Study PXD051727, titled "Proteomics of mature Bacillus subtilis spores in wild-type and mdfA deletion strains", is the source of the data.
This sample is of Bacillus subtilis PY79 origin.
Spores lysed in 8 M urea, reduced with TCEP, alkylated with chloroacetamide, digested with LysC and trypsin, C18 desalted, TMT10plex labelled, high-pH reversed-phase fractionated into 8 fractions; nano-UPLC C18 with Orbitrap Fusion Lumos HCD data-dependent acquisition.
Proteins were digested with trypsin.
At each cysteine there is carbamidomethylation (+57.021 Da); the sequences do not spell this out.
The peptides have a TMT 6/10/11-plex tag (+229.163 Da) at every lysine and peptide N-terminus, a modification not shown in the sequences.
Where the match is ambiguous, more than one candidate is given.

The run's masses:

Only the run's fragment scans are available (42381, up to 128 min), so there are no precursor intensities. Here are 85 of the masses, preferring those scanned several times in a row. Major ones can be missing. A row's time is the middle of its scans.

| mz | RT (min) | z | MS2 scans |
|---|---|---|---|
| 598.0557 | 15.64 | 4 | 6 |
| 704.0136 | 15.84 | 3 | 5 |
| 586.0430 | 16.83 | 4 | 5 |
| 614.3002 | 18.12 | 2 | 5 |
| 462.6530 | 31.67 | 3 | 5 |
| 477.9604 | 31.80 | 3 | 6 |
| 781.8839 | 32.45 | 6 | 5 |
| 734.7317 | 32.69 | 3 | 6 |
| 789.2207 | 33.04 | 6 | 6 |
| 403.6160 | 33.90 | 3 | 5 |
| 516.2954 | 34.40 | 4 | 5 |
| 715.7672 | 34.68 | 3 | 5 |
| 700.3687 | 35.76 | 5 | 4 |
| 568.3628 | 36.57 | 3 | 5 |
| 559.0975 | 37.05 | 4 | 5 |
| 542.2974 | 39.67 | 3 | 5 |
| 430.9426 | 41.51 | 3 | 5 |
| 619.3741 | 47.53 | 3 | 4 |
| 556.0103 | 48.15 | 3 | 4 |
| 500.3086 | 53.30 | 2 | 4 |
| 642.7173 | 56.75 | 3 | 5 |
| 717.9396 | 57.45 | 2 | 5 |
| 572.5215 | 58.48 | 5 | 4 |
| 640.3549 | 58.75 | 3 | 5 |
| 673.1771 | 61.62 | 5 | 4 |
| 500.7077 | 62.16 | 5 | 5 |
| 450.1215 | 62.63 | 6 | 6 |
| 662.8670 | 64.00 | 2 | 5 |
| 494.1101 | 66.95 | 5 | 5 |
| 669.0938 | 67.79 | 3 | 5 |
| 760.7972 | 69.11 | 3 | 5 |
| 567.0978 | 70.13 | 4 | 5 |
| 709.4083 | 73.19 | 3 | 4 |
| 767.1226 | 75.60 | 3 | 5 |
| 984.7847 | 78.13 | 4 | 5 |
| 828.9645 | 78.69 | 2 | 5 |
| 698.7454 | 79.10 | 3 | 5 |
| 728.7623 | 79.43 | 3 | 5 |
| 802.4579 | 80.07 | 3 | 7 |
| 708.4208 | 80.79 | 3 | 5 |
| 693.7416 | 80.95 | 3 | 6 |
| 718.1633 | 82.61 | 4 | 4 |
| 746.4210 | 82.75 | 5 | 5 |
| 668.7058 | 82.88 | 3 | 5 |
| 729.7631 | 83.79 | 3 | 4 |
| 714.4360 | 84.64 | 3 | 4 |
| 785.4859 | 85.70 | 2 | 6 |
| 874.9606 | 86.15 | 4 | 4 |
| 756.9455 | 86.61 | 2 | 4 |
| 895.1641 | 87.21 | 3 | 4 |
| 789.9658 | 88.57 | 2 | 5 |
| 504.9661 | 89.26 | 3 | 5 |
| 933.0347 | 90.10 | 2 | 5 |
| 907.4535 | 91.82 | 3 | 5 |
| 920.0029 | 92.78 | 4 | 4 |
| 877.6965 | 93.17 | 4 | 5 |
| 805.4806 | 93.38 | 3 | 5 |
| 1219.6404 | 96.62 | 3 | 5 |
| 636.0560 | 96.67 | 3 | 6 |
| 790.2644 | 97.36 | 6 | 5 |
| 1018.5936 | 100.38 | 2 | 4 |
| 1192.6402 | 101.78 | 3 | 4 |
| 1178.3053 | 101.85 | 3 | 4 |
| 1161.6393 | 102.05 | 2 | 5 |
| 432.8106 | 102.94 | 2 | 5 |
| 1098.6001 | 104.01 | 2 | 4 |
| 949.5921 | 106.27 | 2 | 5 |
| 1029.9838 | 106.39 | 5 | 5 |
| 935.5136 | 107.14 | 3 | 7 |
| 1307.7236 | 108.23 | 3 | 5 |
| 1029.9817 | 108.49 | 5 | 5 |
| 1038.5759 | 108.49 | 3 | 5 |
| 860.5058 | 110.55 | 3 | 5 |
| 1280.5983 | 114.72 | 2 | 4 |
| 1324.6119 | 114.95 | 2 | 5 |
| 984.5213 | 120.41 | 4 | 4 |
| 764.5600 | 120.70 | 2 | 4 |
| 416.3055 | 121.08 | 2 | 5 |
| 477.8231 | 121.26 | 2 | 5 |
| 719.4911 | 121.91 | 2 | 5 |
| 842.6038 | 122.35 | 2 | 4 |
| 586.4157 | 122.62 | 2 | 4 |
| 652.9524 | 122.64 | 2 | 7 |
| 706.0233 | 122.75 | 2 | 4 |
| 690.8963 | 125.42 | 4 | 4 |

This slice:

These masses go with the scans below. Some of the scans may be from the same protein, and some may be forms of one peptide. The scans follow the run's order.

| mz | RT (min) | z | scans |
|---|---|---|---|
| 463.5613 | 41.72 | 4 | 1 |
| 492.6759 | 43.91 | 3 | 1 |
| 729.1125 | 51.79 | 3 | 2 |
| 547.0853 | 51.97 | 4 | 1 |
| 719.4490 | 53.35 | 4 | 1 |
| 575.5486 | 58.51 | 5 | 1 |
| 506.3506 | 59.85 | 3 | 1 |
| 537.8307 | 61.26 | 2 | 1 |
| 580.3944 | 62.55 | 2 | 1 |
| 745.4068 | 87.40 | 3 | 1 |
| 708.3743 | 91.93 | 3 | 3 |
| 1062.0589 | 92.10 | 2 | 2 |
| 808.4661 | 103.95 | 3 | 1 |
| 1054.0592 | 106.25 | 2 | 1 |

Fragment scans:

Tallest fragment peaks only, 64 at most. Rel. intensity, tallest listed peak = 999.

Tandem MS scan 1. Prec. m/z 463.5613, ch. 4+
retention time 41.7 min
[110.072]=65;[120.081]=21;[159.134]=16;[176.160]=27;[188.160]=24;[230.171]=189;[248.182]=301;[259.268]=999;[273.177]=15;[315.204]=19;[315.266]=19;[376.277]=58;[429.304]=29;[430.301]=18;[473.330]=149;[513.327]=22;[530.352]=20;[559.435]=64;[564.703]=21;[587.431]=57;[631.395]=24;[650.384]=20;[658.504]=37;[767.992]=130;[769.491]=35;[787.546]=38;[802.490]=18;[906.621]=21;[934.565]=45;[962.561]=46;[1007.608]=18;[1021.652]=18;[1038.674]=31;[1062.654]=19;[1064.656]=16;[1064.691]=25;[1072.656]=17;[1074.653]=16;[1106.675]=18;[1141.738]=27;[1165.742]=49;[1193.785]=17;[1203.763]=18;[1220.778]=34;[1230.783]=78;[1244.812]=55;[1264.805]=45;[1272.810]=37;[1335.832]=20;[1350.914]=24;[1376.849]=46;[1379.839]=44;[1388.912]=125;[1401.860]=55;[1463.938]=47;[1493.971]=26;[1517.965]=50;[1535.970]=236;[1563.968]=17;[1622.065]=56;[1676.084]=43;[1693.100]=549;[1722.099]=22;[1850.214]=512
Peak assignments:
mz,ion
120.081,immonium F
230.171,intact tag
376.277,y1
473.330,y2
559.435,a1
587.431,b1
658.504,a2
787.546,b3
1021.652,b5
1064.691,y5
1165.742,y6
1264.805,y7
Top hit: KVTFSKPK
Conf.: high, 90%
Protein: Uncharacterized protein YxjI (yxjI, P94352)

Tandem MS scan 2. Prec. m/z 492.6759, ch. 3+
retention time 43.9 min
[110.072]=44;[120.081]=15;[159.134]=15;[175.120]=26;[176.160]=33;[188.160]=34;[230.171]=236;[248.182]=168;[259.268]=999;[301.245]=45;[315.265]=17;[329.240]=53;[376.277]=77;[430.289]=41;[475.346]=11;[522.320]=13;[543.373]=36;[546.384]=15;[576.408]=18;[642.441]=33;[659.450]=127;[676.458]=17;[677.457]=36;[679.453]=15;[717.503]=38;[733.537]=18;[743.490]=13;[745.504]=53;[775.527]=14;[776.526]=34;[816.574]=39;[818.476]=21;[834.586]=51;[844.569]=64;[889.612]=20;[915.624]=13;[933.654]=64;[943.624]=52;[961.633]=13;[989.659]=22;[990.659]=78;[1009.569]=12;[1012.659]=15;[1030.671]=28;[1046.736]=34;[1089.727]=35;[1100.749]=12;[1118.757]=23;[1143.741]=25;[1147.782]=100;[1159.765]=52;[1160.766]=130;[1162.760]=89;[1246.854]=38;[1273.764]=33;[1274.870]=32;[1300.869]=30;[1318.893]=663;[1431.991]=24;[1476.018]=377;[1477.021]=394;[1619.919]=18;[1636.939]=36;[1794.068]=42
Peak assignments:
mz,ion
230.171,intact tag
301.245,a1
329.240,b1
376.277,y1
430.289,b2
543.373,b3
642.441,b4
733.537,y2
743.490,b5
816.574,y3-H2O
834.586,y3
933.654,y4
1046.736,y5
1100.749,b6
1147.782,y6
1476.018,p
1477.021,p 13C
Top hit: VTIVTKK
Conf.: high, 90%
Protein: Putative aminopeptidase YsdC (ysdC, P94521)

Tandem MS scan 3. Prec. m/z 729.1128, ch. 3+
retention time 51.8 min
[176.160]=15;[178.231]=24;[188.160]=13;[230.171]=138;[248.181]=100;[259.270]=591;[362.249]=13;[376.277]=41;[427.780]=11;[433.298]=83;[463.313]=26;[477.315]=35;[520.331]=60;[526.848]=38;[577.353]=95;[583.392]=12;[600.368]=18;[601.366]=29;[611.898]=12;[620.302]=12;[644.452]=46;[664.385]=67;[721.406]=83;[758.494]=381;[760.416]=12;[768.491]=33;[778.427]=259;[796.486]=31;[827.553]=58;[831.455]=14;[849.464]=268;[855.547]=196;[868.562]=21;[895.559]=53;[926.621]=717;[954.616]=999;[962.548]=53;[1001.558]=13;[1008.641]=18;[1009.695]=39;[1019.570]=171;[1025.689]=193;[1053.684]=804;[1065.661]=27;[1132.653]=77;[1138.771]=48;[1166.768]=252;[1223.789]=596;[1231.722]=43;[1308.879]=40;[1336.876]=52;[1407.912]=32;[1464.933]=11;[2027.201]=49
Peak assignments:
mz,ion
230.171,intact tag
376.277,y1
433.298,y2
520.331,y3
577.353,y4
644.452,b2
664.385,y5
721.406,y6
758.494,b3
760.416,y7-H2O
778.427,y7
796.486,b13-NH3(2+)
827.553,a4
831.455,y8-H2O
849.464,y8
855.547,b4
926.621,a5
954.616,b5
962.548,y9
1001.558,y10-H2O
1019.570,y10
1025.689,a6
1053.684,b6
1132.653,y11
1138.771,a7
1166.768,b7
1223.789,b8
1231.722,y12
1308.879,a9
1336.876,b9
1407.912,b10
1464.933,b11
Top hit: GKNPVVIGIAGGSGSGK
Conf.: very high, 99%
Protein: Uridine kinase (udk, O32033)

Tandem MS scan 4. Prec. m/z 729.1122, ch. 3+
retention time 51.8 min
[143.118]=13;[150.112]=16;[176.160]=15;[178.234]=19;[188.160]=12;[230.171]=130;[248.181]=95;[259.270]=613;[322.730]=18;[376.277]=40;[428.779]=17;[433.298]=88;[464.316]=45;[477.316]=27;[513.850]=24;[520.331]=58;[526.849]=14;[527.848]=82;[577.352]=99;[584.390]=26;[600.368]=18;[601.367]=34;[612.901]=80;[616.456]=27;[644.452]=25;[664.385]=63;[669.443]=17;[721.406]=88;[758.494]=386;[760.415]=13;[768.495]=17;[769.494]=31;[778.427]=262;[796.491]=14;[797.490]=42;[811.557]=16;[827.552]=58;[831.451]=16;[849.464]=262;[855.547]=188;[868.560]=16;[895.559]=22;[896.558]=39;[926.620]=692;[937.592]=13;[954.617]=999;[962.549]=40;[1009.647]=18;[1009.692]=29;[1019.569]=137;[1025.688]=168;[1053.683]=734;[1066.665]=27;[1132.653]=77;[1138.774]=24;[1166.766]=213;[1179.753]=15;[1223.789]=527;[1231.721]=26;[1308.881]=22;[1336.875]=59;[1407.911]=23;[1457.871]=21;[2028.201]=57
Same precursor as scan 3 and at about the same time. Shared peaks include scan 3's y5, y6, y7, y8, y9, y10, y11 and y12.
Peak assignments:
mz,ion
230.171,intact tag
322.730,b2(2+)
376.277,y1
433.298,y2
520.331,y3
577.352,y4
616.456,a2
644.452,b2
664.385,y5
721.406,y6
758.494,b3
760.415,y7-H2O
778.427,y7
796.491,b13-NH3(2+)
827.552,a4
831.451,y8-H2O
849.464,y8
855.547,b4
926.620,a5
937.592,b5-NH3
954.617,b5
962.549,y9
1019.569,y10
1025.688,a6
1053.683,b6
1132.653,y11
1138.774,a7
1166.766,b7
1223.789,b8
1231.721,y12
1308.881,a9
1336.875,b9
1407.911,b10
Top hit: GKNPVVIGIAGGSGSGK
Conf.: very high, 99%
Protein: Uridine kinase (udk, O32033)

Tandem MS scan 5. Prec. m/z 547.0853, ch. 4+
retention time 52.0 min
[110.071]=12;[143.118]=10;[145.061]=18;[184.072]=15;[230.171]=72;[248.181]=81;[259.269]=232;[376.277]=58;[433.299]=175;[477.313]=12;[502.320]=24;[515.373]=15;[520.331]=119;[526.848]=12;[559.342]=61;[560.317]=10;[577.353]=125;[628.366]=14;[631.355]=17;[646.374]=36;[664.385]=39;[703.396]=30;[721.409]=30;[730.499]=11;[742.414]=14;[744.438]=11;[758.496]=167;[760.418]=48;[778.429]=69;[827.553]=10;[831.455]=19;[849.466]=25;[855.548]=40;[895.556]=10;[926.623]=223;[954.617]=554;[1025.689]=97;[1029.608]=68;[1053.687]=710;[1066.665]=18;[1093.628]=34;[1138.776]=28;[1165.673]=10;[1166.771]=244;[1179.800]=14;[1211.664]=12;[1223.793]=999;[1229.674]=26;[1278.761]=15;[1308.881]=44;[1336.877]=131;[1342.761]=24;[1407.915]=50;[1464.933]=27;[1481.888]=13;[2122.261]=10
The same neutral mass as scan 4, at another charge and at about the same time. Recurring here: scan 4's y1, y2, y3, y4, y5, y6, y7 and y8.
Peak assignments:
mz,ion
145.061,int GS
230.171,intact tag
376.277,y1
433.299,y2
502.320,y3-H2O
520.331,y3
559.342,y4-H2O
577.353,y4
646.374,y5-H2O
664.385,y5
703.396,y6-H2O
721.409,y6
730.499,a3
758.496,b3
760.418,y7-H2O
778.429,y7
827.553,a4
831.455,y8-H2O
849.466,y8
855.548,b4
926.623,a5
954.617,b5
1025.689,a6
1053.687,b6
1138.776,a7
1166.771,b7
1223.793,b8
1308.881,a9
1336.877,b9
1407.915,b10
1464.933,b11
Top hit: GKNPVVIGIAGGSGSGK
Conf.: very high, 99%
Protein: Uridine kinase (udk, O32033)

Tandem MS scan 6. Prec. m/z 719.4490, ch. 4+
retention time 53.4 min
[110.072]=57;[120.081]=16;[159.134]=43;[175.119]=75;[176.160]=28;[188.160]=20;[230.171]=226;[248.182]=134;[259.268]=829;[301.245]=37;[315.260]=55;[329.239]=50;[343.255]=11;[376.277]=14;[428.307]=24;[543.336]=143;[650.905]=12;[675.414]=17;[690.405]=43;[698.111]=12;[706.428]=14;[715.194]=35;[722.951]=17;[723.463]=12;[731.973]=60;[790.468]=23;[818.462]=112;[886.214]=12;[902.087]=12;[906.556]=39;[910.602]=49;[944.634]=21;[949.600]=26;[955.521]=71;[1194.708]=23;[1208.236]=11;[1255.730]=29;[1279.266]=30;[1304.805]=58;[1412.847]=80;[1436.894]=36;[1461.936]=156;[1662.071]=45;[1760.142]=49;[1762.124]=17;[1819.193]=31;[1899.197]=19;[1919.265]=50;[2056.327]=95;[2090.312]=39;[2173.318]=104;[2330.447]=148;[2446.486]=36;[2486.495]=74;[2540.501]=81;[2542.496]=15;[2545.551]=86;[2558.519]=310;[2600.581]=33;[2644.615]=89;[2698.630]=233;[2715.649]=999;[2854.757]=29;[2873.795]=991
Peak assignments: nothing assigned
Top hit: none found

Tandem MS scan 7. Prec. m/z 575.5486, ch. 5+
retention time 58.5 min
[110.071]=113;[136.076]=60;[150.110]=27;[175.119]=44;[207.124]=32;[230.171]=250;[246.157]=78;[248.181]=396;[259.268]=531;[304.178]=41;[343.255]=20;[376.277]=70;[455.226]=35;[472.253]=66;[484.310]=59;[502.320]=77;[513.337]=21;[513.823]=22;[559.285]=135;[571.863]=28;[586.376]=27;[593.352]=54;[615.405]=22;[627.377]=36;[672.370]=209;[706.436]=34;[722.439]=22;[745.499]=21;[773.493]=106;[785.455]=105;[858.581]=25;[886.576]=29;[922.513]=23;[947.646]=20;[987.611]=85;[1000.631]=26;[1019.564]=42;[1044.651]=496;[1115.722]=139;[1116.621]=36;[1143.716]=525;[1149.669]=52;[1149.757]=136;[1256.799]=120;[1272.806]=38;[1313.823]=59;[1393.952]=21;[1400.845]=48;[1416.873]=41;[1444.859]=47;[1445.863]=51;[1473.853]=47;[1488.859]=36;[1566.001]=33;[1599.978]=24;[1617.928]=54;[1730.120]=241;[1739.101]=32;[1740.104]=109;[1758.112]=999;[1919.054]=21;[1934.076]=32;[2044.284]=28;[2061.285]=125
Peak assignments:
mz,ion
110.071,immonium H
175.119,y1
230.171,intact tag
246.157,y2
455.226,y4-NH3
472.253,y4
484.310,int GSK-H2O
502.320,int GSK
513.823,b6-H2O(2+)
559.285,y5
615.405,int IGSK
672.370,y6
745.499,a3
773.493,b3
785.455,y7
858.581,a4
886.576,b4
922.513,y8
1019.564,y9
1044.651,b6
1115.722,a7
1116.621,y10
1143.716,b7
1256.799,b8
1313.823,b9
1400.845,b10
1617.928,y13
1730.120,a11
1740.104,b11-H2O
1758.112,b11
Top hit: KGEITGVIGSKPPHILSPEAR
Conf.: very high, 99%
Protein: Putative aminopeptidase YsdC (ysdC, P94521)

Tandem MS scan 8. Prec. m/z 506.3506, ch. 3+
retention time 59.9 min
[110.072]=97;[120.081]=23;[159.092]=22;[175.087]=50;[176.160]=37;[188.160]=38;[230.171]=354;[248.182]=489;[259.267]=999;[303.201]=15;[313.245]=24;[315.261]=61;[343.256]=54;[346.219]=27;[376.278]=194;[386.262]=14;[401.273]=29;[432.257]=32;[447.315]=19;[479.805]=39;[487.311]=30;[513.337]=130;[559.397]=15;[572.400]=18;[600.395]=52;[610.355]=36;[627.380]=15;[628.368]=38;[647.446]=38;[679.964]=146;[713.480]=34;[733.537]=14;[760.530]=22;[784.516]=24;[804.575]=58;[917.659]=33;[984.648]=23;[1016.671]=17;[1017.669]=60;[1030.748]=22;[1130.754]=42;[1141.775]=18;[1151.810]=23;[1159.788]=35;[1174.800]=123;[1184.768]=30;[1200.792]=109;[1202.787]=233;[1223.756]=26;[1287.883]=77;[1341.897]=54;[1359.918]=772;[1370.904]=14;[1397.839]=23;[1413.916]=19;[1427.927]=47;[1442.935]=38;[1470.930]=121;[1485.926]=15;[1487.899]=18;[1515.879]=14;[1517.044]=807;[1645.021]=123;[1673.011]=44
Peak assignments:
mz,ion
230.171,intact tag
315.261,a1
343.256,b1
376.278,y1
487.311,b3
559.397,y6(2+)
572.400,a4
600.395,b4
713.480,b5
733.537,y2
784.516,b6
804.575,y3
917.659,y4
1030.748,y5
1141.775,b7
1174.800,y7
1517.044,p
Top hit: LGSLIAKK
Conf.: high, 90%
Protein: Putative aminopeptidase YsdC (ysdC, P94521)

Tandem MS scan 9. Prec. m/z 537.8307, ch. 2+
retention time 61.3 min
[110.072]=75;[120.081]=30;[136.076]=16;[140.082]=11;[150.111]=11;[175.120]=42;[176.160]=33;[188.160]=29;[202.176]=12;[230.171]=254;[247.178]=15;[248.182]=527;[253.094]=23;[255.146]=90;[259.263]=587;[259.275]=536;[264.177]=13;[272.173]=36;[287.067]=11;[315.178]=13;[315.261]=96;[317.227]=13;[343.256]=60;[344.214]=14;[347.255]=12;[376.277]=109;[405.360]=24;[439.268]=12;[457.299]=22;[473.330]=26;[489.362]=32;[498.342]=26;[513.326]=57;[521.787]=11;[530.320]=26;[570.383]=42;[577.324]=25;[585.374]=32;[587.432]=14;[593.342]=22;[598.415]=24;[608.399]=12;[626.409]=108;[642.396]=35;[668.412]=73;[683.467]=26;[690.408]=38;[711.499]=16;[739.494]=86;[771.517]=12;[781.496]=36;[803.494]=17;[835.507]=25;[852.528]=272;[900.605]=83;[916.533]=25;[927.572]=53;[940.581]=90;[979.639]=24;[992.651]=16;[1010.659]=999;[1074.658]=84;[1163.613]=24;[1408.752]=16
Peak assignments:
mz,ion
175.120,y1
230.171,intact tag
255.146,y2-NH3
272.173,y2
315.261,a1
343.256,b1
498.342,y4
513.326,b3-CH4SO
577.324,b3
585.374,y5
626.409,b4-CH4SO
668.412,y6-CH4SO
690.408,b4
739.494,b5-CH4SO
803.494,b5
1074.658,p
Top hit: LM[Oxidation]SLLPR
Conf.: high, 90%
Protein: Uncharacterized protein YxjI (yxjI, P94352)

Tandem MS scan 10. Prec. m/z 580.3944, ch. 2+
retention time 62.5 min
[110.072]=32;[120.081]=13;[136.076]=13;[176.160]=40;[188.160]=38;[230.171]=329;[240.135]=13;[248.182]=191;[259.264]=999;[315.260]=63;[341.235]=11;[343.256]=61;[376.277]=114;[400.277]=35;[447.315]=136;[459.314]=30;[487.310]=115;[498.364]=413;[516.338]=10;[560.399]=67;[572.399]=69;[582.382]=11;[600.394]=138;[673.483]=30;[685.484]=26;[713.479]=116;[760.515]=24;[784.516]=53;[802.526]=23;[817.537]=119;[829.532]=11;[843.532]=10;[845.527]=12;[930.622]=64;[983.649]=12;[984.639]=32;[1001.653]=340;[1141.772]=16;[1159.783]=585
Relative to scan 8, the neutral mass is about 357.26 Da lighter. Shared peaks include scan 8's b1, b3, b4, b5, b6 and y1. Moved by the same mass: that scan's y3 to 447.315 (y2 here), y4 to 560.399 (y3 here), y5 to 673.483 (y4 here), y7 to 817.537 (y6 here).
Peak assignments:
mz,ion
230.171,intact tag
315.260,a1
343.256,b1
376.277,y1
400.277,b2
447.315,y2
459.314,a3
487.310,b3
560.399,y3
572.399,a4
582.382,b4-H2O
600.394,b4
673.483,y4
685.484,a5
713.479,b5
760.515,y5
784.516,b6
817.537,y6
1159.783,p
Top hit: LGSLIAK
Conf.: very high, 99%
Protein: Putative aminopeptidase YsdC (ysdC, P94521)

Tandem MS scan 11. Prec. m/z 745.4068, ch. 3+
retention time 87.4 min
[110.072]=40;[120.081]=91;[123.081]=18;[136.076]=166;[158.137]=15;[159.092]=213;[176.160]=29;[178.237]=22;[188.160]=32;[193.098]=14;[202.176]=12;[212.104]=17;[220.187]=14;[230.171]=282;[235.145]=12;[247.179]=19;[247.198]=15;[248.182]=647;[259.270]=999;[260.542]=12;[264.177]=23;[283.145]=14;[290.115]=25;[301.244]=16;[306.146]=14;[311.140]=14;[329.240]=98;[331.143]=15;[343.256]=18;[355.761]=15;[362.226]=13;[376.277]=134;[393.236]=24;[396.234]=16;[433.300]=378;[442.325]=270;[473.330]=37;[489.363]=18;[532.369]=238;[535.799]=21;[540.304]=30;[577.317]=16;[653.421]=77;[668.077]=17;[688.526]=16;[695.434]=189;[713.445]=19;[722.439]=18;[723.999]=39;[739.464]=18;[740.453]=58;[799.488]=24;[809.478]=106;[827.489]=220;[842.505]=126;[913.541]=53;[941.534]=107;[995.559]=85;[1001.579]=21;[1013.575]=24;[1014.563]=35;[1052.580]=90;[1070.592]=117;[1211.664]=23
Peak assignments:
mz,ion
120.081,immonium F
136.076,immonium Y
159.092,immonium W
212.104,int PN
230.171,intact tag
283.145,int FY-CO
301.244,a1
306.146,int SAF
311.140,int FY
329.240,b1
331.143,int SWG
376.277,y1
433.300,y2
442.325,b2
532.369,y3
653.421,b4
695.434,y4
722.439,b5-H2O
740.453,b5
799.488,a6
809.478,b6-H2O
827.489,b6
842.505,y5
913.541,y6
995.559,b7-H2O
1013.575,b7
1052.580,b8-H2O
1070.592,b8
Top hit: VIPNSSWGYSAFYVGK with an M+1 precursor
Conf.: very high, 99%
Protein: Uncharacterized protein YclG (yclG, P94409)

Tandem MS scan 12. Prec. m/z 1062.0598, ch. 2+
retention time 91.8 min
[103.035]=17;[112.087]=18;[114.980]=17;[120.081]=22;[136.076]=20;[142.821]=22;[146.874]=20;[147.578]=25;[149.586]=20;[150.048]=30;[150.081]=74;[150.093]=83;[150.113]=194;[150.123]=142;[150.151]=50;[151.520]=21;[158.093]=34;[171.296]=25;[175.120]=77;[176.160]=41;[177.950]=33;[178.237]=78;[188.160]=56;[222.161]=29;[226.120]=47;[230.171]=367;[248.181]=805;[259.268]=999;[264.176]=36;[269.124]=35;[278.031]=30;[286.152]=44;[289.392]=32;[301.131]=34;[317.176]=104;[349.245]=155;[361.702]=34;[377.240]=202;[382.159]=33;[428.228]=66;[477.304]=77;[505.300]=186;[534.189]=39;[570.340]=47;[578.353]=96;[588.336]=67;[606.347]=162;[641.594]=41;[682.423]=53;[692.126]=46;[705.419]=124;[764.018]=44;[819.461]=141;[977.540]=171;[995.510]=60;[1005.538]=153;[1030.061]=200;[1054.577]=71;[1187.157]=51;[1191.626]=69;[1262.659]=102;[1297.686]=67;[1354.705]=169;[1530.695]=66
Peak assignments:
mz,ion
112.087,immonium R-NH3
120.081,immonium F
158.093,y1-NH3
175.120,y1
230.171,intact tag
286.152,y2-NH3
301.131,int GGW
349.245,a1
377.240,b1
477.304,a2
505.300,b2
570.340,y5-CH4SO
578.353,a3
588.336,b3-H2O
606.347,b3
705.419,b4
819.461,b6
977.540,a7
1005.538,b7
1030.061,p-CH4SO(2+)
1191.626,b8
1262.659,b9
1297.686,y11-CH4SO
1354.705,y12-CH4SO
Top hit: FQTVGGWWAQVM[Oxidation]LAQR
Conf.: very high, 99%
Protein: Putative aminopeptidase YsdC (ysdC, P94521)

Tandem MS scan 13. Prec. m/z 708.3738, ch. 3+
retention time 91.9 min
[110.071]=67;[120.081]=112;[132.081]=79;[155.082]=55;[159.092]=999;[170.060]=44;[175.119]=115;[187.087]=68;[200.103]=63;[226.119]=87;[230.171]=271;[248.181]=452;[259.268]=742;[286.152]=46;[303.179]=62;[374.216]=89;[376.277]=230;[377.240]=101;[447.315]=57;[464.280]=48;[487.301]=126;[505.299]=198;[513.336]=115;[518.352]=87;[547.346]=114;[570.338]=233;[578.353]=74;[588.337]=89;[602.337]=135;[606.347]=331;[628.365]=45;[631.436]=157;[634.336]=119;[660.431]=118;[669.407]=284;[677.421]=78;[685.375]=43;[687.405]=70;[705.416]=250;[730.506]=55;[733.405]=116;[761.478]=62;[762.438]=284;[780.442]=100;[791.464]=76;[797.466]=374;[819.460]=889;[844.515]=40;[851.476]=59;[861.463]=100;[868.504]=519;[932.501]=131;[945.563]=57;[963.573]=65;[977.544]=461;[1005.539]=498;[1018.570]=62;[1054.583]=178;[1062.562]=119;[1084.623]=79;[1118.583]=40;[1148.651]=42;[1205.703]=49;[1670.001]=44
The same neutral mass as scan 12, at another charge and at about the same time. The peaks in common include that scan's b1, b2, b3, b4, b6, b7 and y1.
Peak assignments:
mz,ion
120.081,immonium F
159.092,immonium W
175.119,y1
200.103,int AQ
230.171,intact tag
286.152,y2-NH3
303.179,y2
374.216,y3
377.240,b1
487.301,y4
505.299,b2
570.338,y5-CH4SO
578.353,a3
588.337,b3-H2O
606.347,b3
634.336,y5
669.407,y6-CH4SO
677.421,a4
687.405,b4-H2O
705.416,b4
733.405,y6
762.438,b5
791.464,a6
797.466,y7-CH4SO
819.460,b6
861.463,y7
868.504,y8-CH4SO
932.501,y8
977.544,a7
1005.539,b7
1054.583,y9-CH4SO
1118.583,y9
Top hit: FQTVGGWWAQVM[Oxidation]LAQR
Conf.: very high, 99%
Protein: Putative aminopeptidase YsdC (ysdC, P94521)

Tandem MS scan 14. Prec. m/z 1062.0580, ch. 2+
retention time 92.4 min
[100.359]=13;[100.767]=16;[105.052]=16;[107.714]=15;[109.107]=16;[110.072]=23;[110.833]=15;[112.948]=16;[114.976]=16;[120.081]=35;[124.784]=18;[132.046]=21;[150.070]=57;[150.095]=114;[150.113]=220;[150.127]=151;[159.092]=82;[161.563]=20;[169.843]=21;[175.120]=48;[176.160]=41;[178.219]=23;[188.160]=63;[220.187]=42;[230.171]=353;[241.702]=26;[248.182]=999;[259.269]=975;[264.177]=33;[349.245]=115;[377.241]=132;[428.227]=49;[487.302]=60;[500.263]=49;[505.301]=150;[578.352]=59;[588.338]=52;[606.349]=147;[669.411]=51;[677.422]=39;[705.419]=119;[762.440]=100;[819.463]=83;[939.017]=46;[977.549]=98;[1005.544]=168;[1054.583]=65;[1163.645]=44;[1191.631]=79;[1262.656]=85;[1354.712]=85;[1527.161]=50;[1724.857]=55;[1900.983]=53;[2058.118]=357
The same neutral mass as scan 13, at another charge and at about the same time. Recurring here: that scan's b2, b3, b4, b5, b6, b7, y1 and y4.
Peak assignments:
mz,ion
120.081,immonium F
159.092,immonium W
175.120,y1
230.171,intact tag
349.245,a1
377.241,b1
487.302,y4
505.301,b2
578.352,a3
588.338,b3-H2O
606.349,b3
669.411,y6-CH4SO
677.422,a4
705.419,b4
762.440,b5
819.463,b6
977.549,a7
1005.544,b7
1054.583,y9-CH4SO
1191.631,b8
1262.656,b9
1354.712,y12-CH4SO
Top hit: FQTVGGWWAQVM[Oxidation]LAQR
Conf.: very high, 99%
Protein: Putative aminopeptidase YsdC (ysdC, P94521)

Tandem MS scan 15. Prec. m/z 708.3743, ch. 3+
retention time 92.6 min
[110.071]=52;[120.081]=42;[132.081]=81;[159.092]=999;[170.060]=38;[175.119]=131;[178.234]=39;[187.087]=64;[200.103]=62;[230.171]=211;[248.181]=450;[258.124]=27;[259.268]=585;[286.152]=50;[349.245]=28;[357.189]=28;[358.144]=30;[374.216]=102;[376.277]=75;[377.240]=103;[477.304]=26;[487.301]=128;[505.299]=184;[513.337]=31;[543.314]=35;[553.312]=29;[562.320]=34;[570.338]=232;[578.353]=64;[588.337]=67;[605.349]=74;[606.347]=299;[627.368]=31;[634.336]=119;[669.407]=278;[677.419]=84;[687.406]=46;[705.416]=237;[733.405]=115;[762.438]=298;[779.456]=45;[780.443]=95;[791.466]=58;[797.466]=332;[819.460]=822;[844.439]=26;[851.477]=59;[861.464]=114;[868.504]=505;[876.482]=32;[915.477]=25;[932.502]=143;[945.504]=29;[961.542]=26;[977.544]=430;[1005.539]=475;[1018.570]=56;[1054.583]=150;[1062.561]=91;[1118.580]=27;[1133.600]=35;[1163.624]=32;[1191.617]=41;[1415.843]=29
Same neutral mass as scan 14, at another charge and at about the same time. Shared peaks include that scan's b3, b4, b5, b6, b7, b8, y1 and y4.
Peak assignments:
mz,ion
120.081,immonium F
159.092,immonium W
175.119,y1
200.103,int AQ
230.171,intact tag
258.124,int WA
286.152,y2-NH3
349.245,a1
357.189,y3-NH3
374.216,y3
377.240,b1
477.304,a2
487.301,y4
505.299,b2
570.338,y5-CH4SO
578.353,a3
588.337,b3-H2O
606.347,b3
634.336,y5
669.407,y6-CH4SO
677.419,a4
687.406,b4-H2O
705.416,b4
733.405,y6
762.438,b5
791.466,a6
797.466,y7-CH4SO
819.460,b6
844.439,y7-NH3
861.464,y7
868.504,y8-CH4SO
915.477,y8-NH3
932.502,y8
977.544,a7
1005.539,b7
1054.583,y9-CH4SO
1118.580,y9
1163.624,a8
1191.617,b8
Top hit: FQTVGGWWAQVM[Oxidation]LAQR
Conf.: very high, 99%
Protein: Putative aminopeptidase YsdC (ysdC, P94521)

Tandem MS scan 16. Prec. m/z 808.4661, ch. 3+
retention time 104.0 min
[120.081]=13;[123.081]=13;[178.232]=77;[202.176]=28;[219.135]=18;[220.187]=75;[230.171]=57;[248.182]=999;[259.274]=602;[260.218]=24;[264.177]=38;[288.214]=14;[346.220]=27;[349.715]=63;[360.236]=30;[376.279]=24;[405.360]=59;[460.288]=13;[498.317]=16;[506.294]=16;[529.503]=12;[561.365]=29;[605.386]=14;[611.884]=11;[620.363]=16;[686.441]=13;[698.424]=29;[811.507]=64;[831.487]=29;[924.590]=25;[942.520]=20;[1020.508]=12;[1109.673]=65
Peak assignments:
mz,ion
120.081,immonium F
230.171,intact tag
349.715,b4(2+)
376.279,y1
498.317,b7(2+)
561.365,b3
605.386,y3
611.884,b9(2+)
698.424,b4
811.507,b5
831.487,y5
924.590,b6
942.520,y6-NH3
1109.673,b8
Top hit: IAFHLLANLIEQPETQK
Conf.: high, 90%
Protein: Spore coat polysaccharide biosynthesis protein SpsD (spsD, P39624)

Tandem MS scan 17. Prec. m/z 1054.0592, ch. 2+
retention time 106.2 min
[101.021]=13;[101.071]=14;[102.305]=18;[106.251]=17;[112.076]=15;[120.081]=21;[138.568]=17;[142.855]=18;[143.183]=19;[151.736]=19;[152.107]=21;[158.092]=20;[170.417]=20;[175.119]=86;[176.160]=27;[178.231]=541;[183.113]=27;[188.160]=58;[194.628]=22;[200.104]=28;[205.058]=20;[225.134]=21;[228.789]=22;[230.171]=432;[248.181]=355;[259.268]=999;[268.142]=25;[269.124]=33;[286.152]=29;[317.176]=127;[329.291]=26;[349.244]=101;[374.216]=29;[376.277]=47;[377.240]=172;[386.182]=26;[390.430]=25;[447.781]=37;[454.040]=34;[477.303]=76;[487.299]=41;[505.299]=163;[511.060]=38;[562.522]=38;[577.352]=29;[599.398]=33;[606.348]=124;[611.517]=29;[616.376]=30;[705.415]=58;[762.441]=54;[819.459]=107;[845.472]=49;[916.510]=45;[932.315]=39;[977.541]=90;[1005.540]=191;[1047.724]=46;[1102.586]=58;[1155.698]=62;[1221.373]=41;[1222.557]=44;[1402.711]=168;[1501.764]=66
Compared with scan 13, the neutral mass is about 16.00 Da lighter. Shared peaks include that scan's b3, b4, b5, b6, b7, y1, y3 and y4. Moved by the same mass: that scan's y7 to 845.472, y8 to 916.510, y9 to 1102.586.
Peak assignments:
mz,ion
101.071,immonium Q
120.081,immonium F
158.092,y1-NH3
175.119,y1
230.171,intact tag
286.152,y2-NH3
349.244,a1
374.216,y3
377.240,b1
386.182,int WAQ
477.303,a2
487.299,y4
505.299,b2
606.348,b3
705.415,b4
762.441,b5
819.459,b6
845.472,y7
916.510,y8
977.541,a7
1005.540,b7
1102.586,y9
1402.711,y12
Top hit: FQTVGGWWAQVMLAQR
Conf.: very high, 99%
Protein: Putative aminopeptidase YsdC (ysdC, P94521)

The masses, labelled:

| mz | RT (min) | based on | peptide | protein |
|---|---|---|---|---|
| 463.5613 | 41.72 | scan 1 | KVTFSKPK | yxjI |
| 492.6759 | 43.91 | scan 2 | VTIVTKK | ysdC |
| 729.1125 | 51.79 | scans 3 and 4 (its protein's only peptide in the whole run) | GKNPVVIGIAGGSGSGK | udk (rests on one peptide) |
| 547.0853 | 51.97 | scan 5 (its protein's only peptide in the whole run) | GKNPVVIGIAGGSGSGK | udk (rests on one peptide) |
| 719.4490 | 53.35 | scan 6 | no label | - |
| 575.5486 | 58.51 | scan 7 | KGEITGVIGSKPPHILSPEAR | ysdC |
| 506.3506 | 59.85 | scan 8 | LGSLIAKK | ysdC |
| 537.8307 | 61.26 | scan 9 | LM[Oxidation]SLLPR | yxjI |
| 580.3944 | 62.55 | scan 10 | LGSLIAK | ysdC |
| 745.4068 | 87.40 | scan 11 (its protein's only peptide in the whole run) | VIPNSSWGYSAFYVGK with an M+1 precursor | yclG (rests on one peptide) |
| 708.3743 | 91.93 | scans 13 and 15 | FQTVGGWWAQVM[Oxidation]LAQR | ysdC |
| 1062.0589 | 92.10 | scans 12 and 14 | FQTVGGWWAQVM[Oxidation]LAQR | ysdC |
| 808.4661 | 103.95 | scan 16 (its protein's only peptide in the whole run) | IAFHLLANLIEQPETQK | spsD (rests on one peptide) |
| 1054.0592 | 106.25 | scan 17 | FQTVGGWWAQVMLAQR | ysdC |

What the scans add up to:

- Scans 1 and 9: 2 peptides of Uncharacterized protein YxjI (yxjI, P94352). These scans cover residues 58-64 and 80-87 of its 162 residues.
- Scans 2, 7, 8, 10, 12, 13, 14, 15 and 17: 5 peptides of Putative aminopeptidase YsdC (ysdC, P94521). These scans cover residues 47-54 and 87-129 of its 361 residues.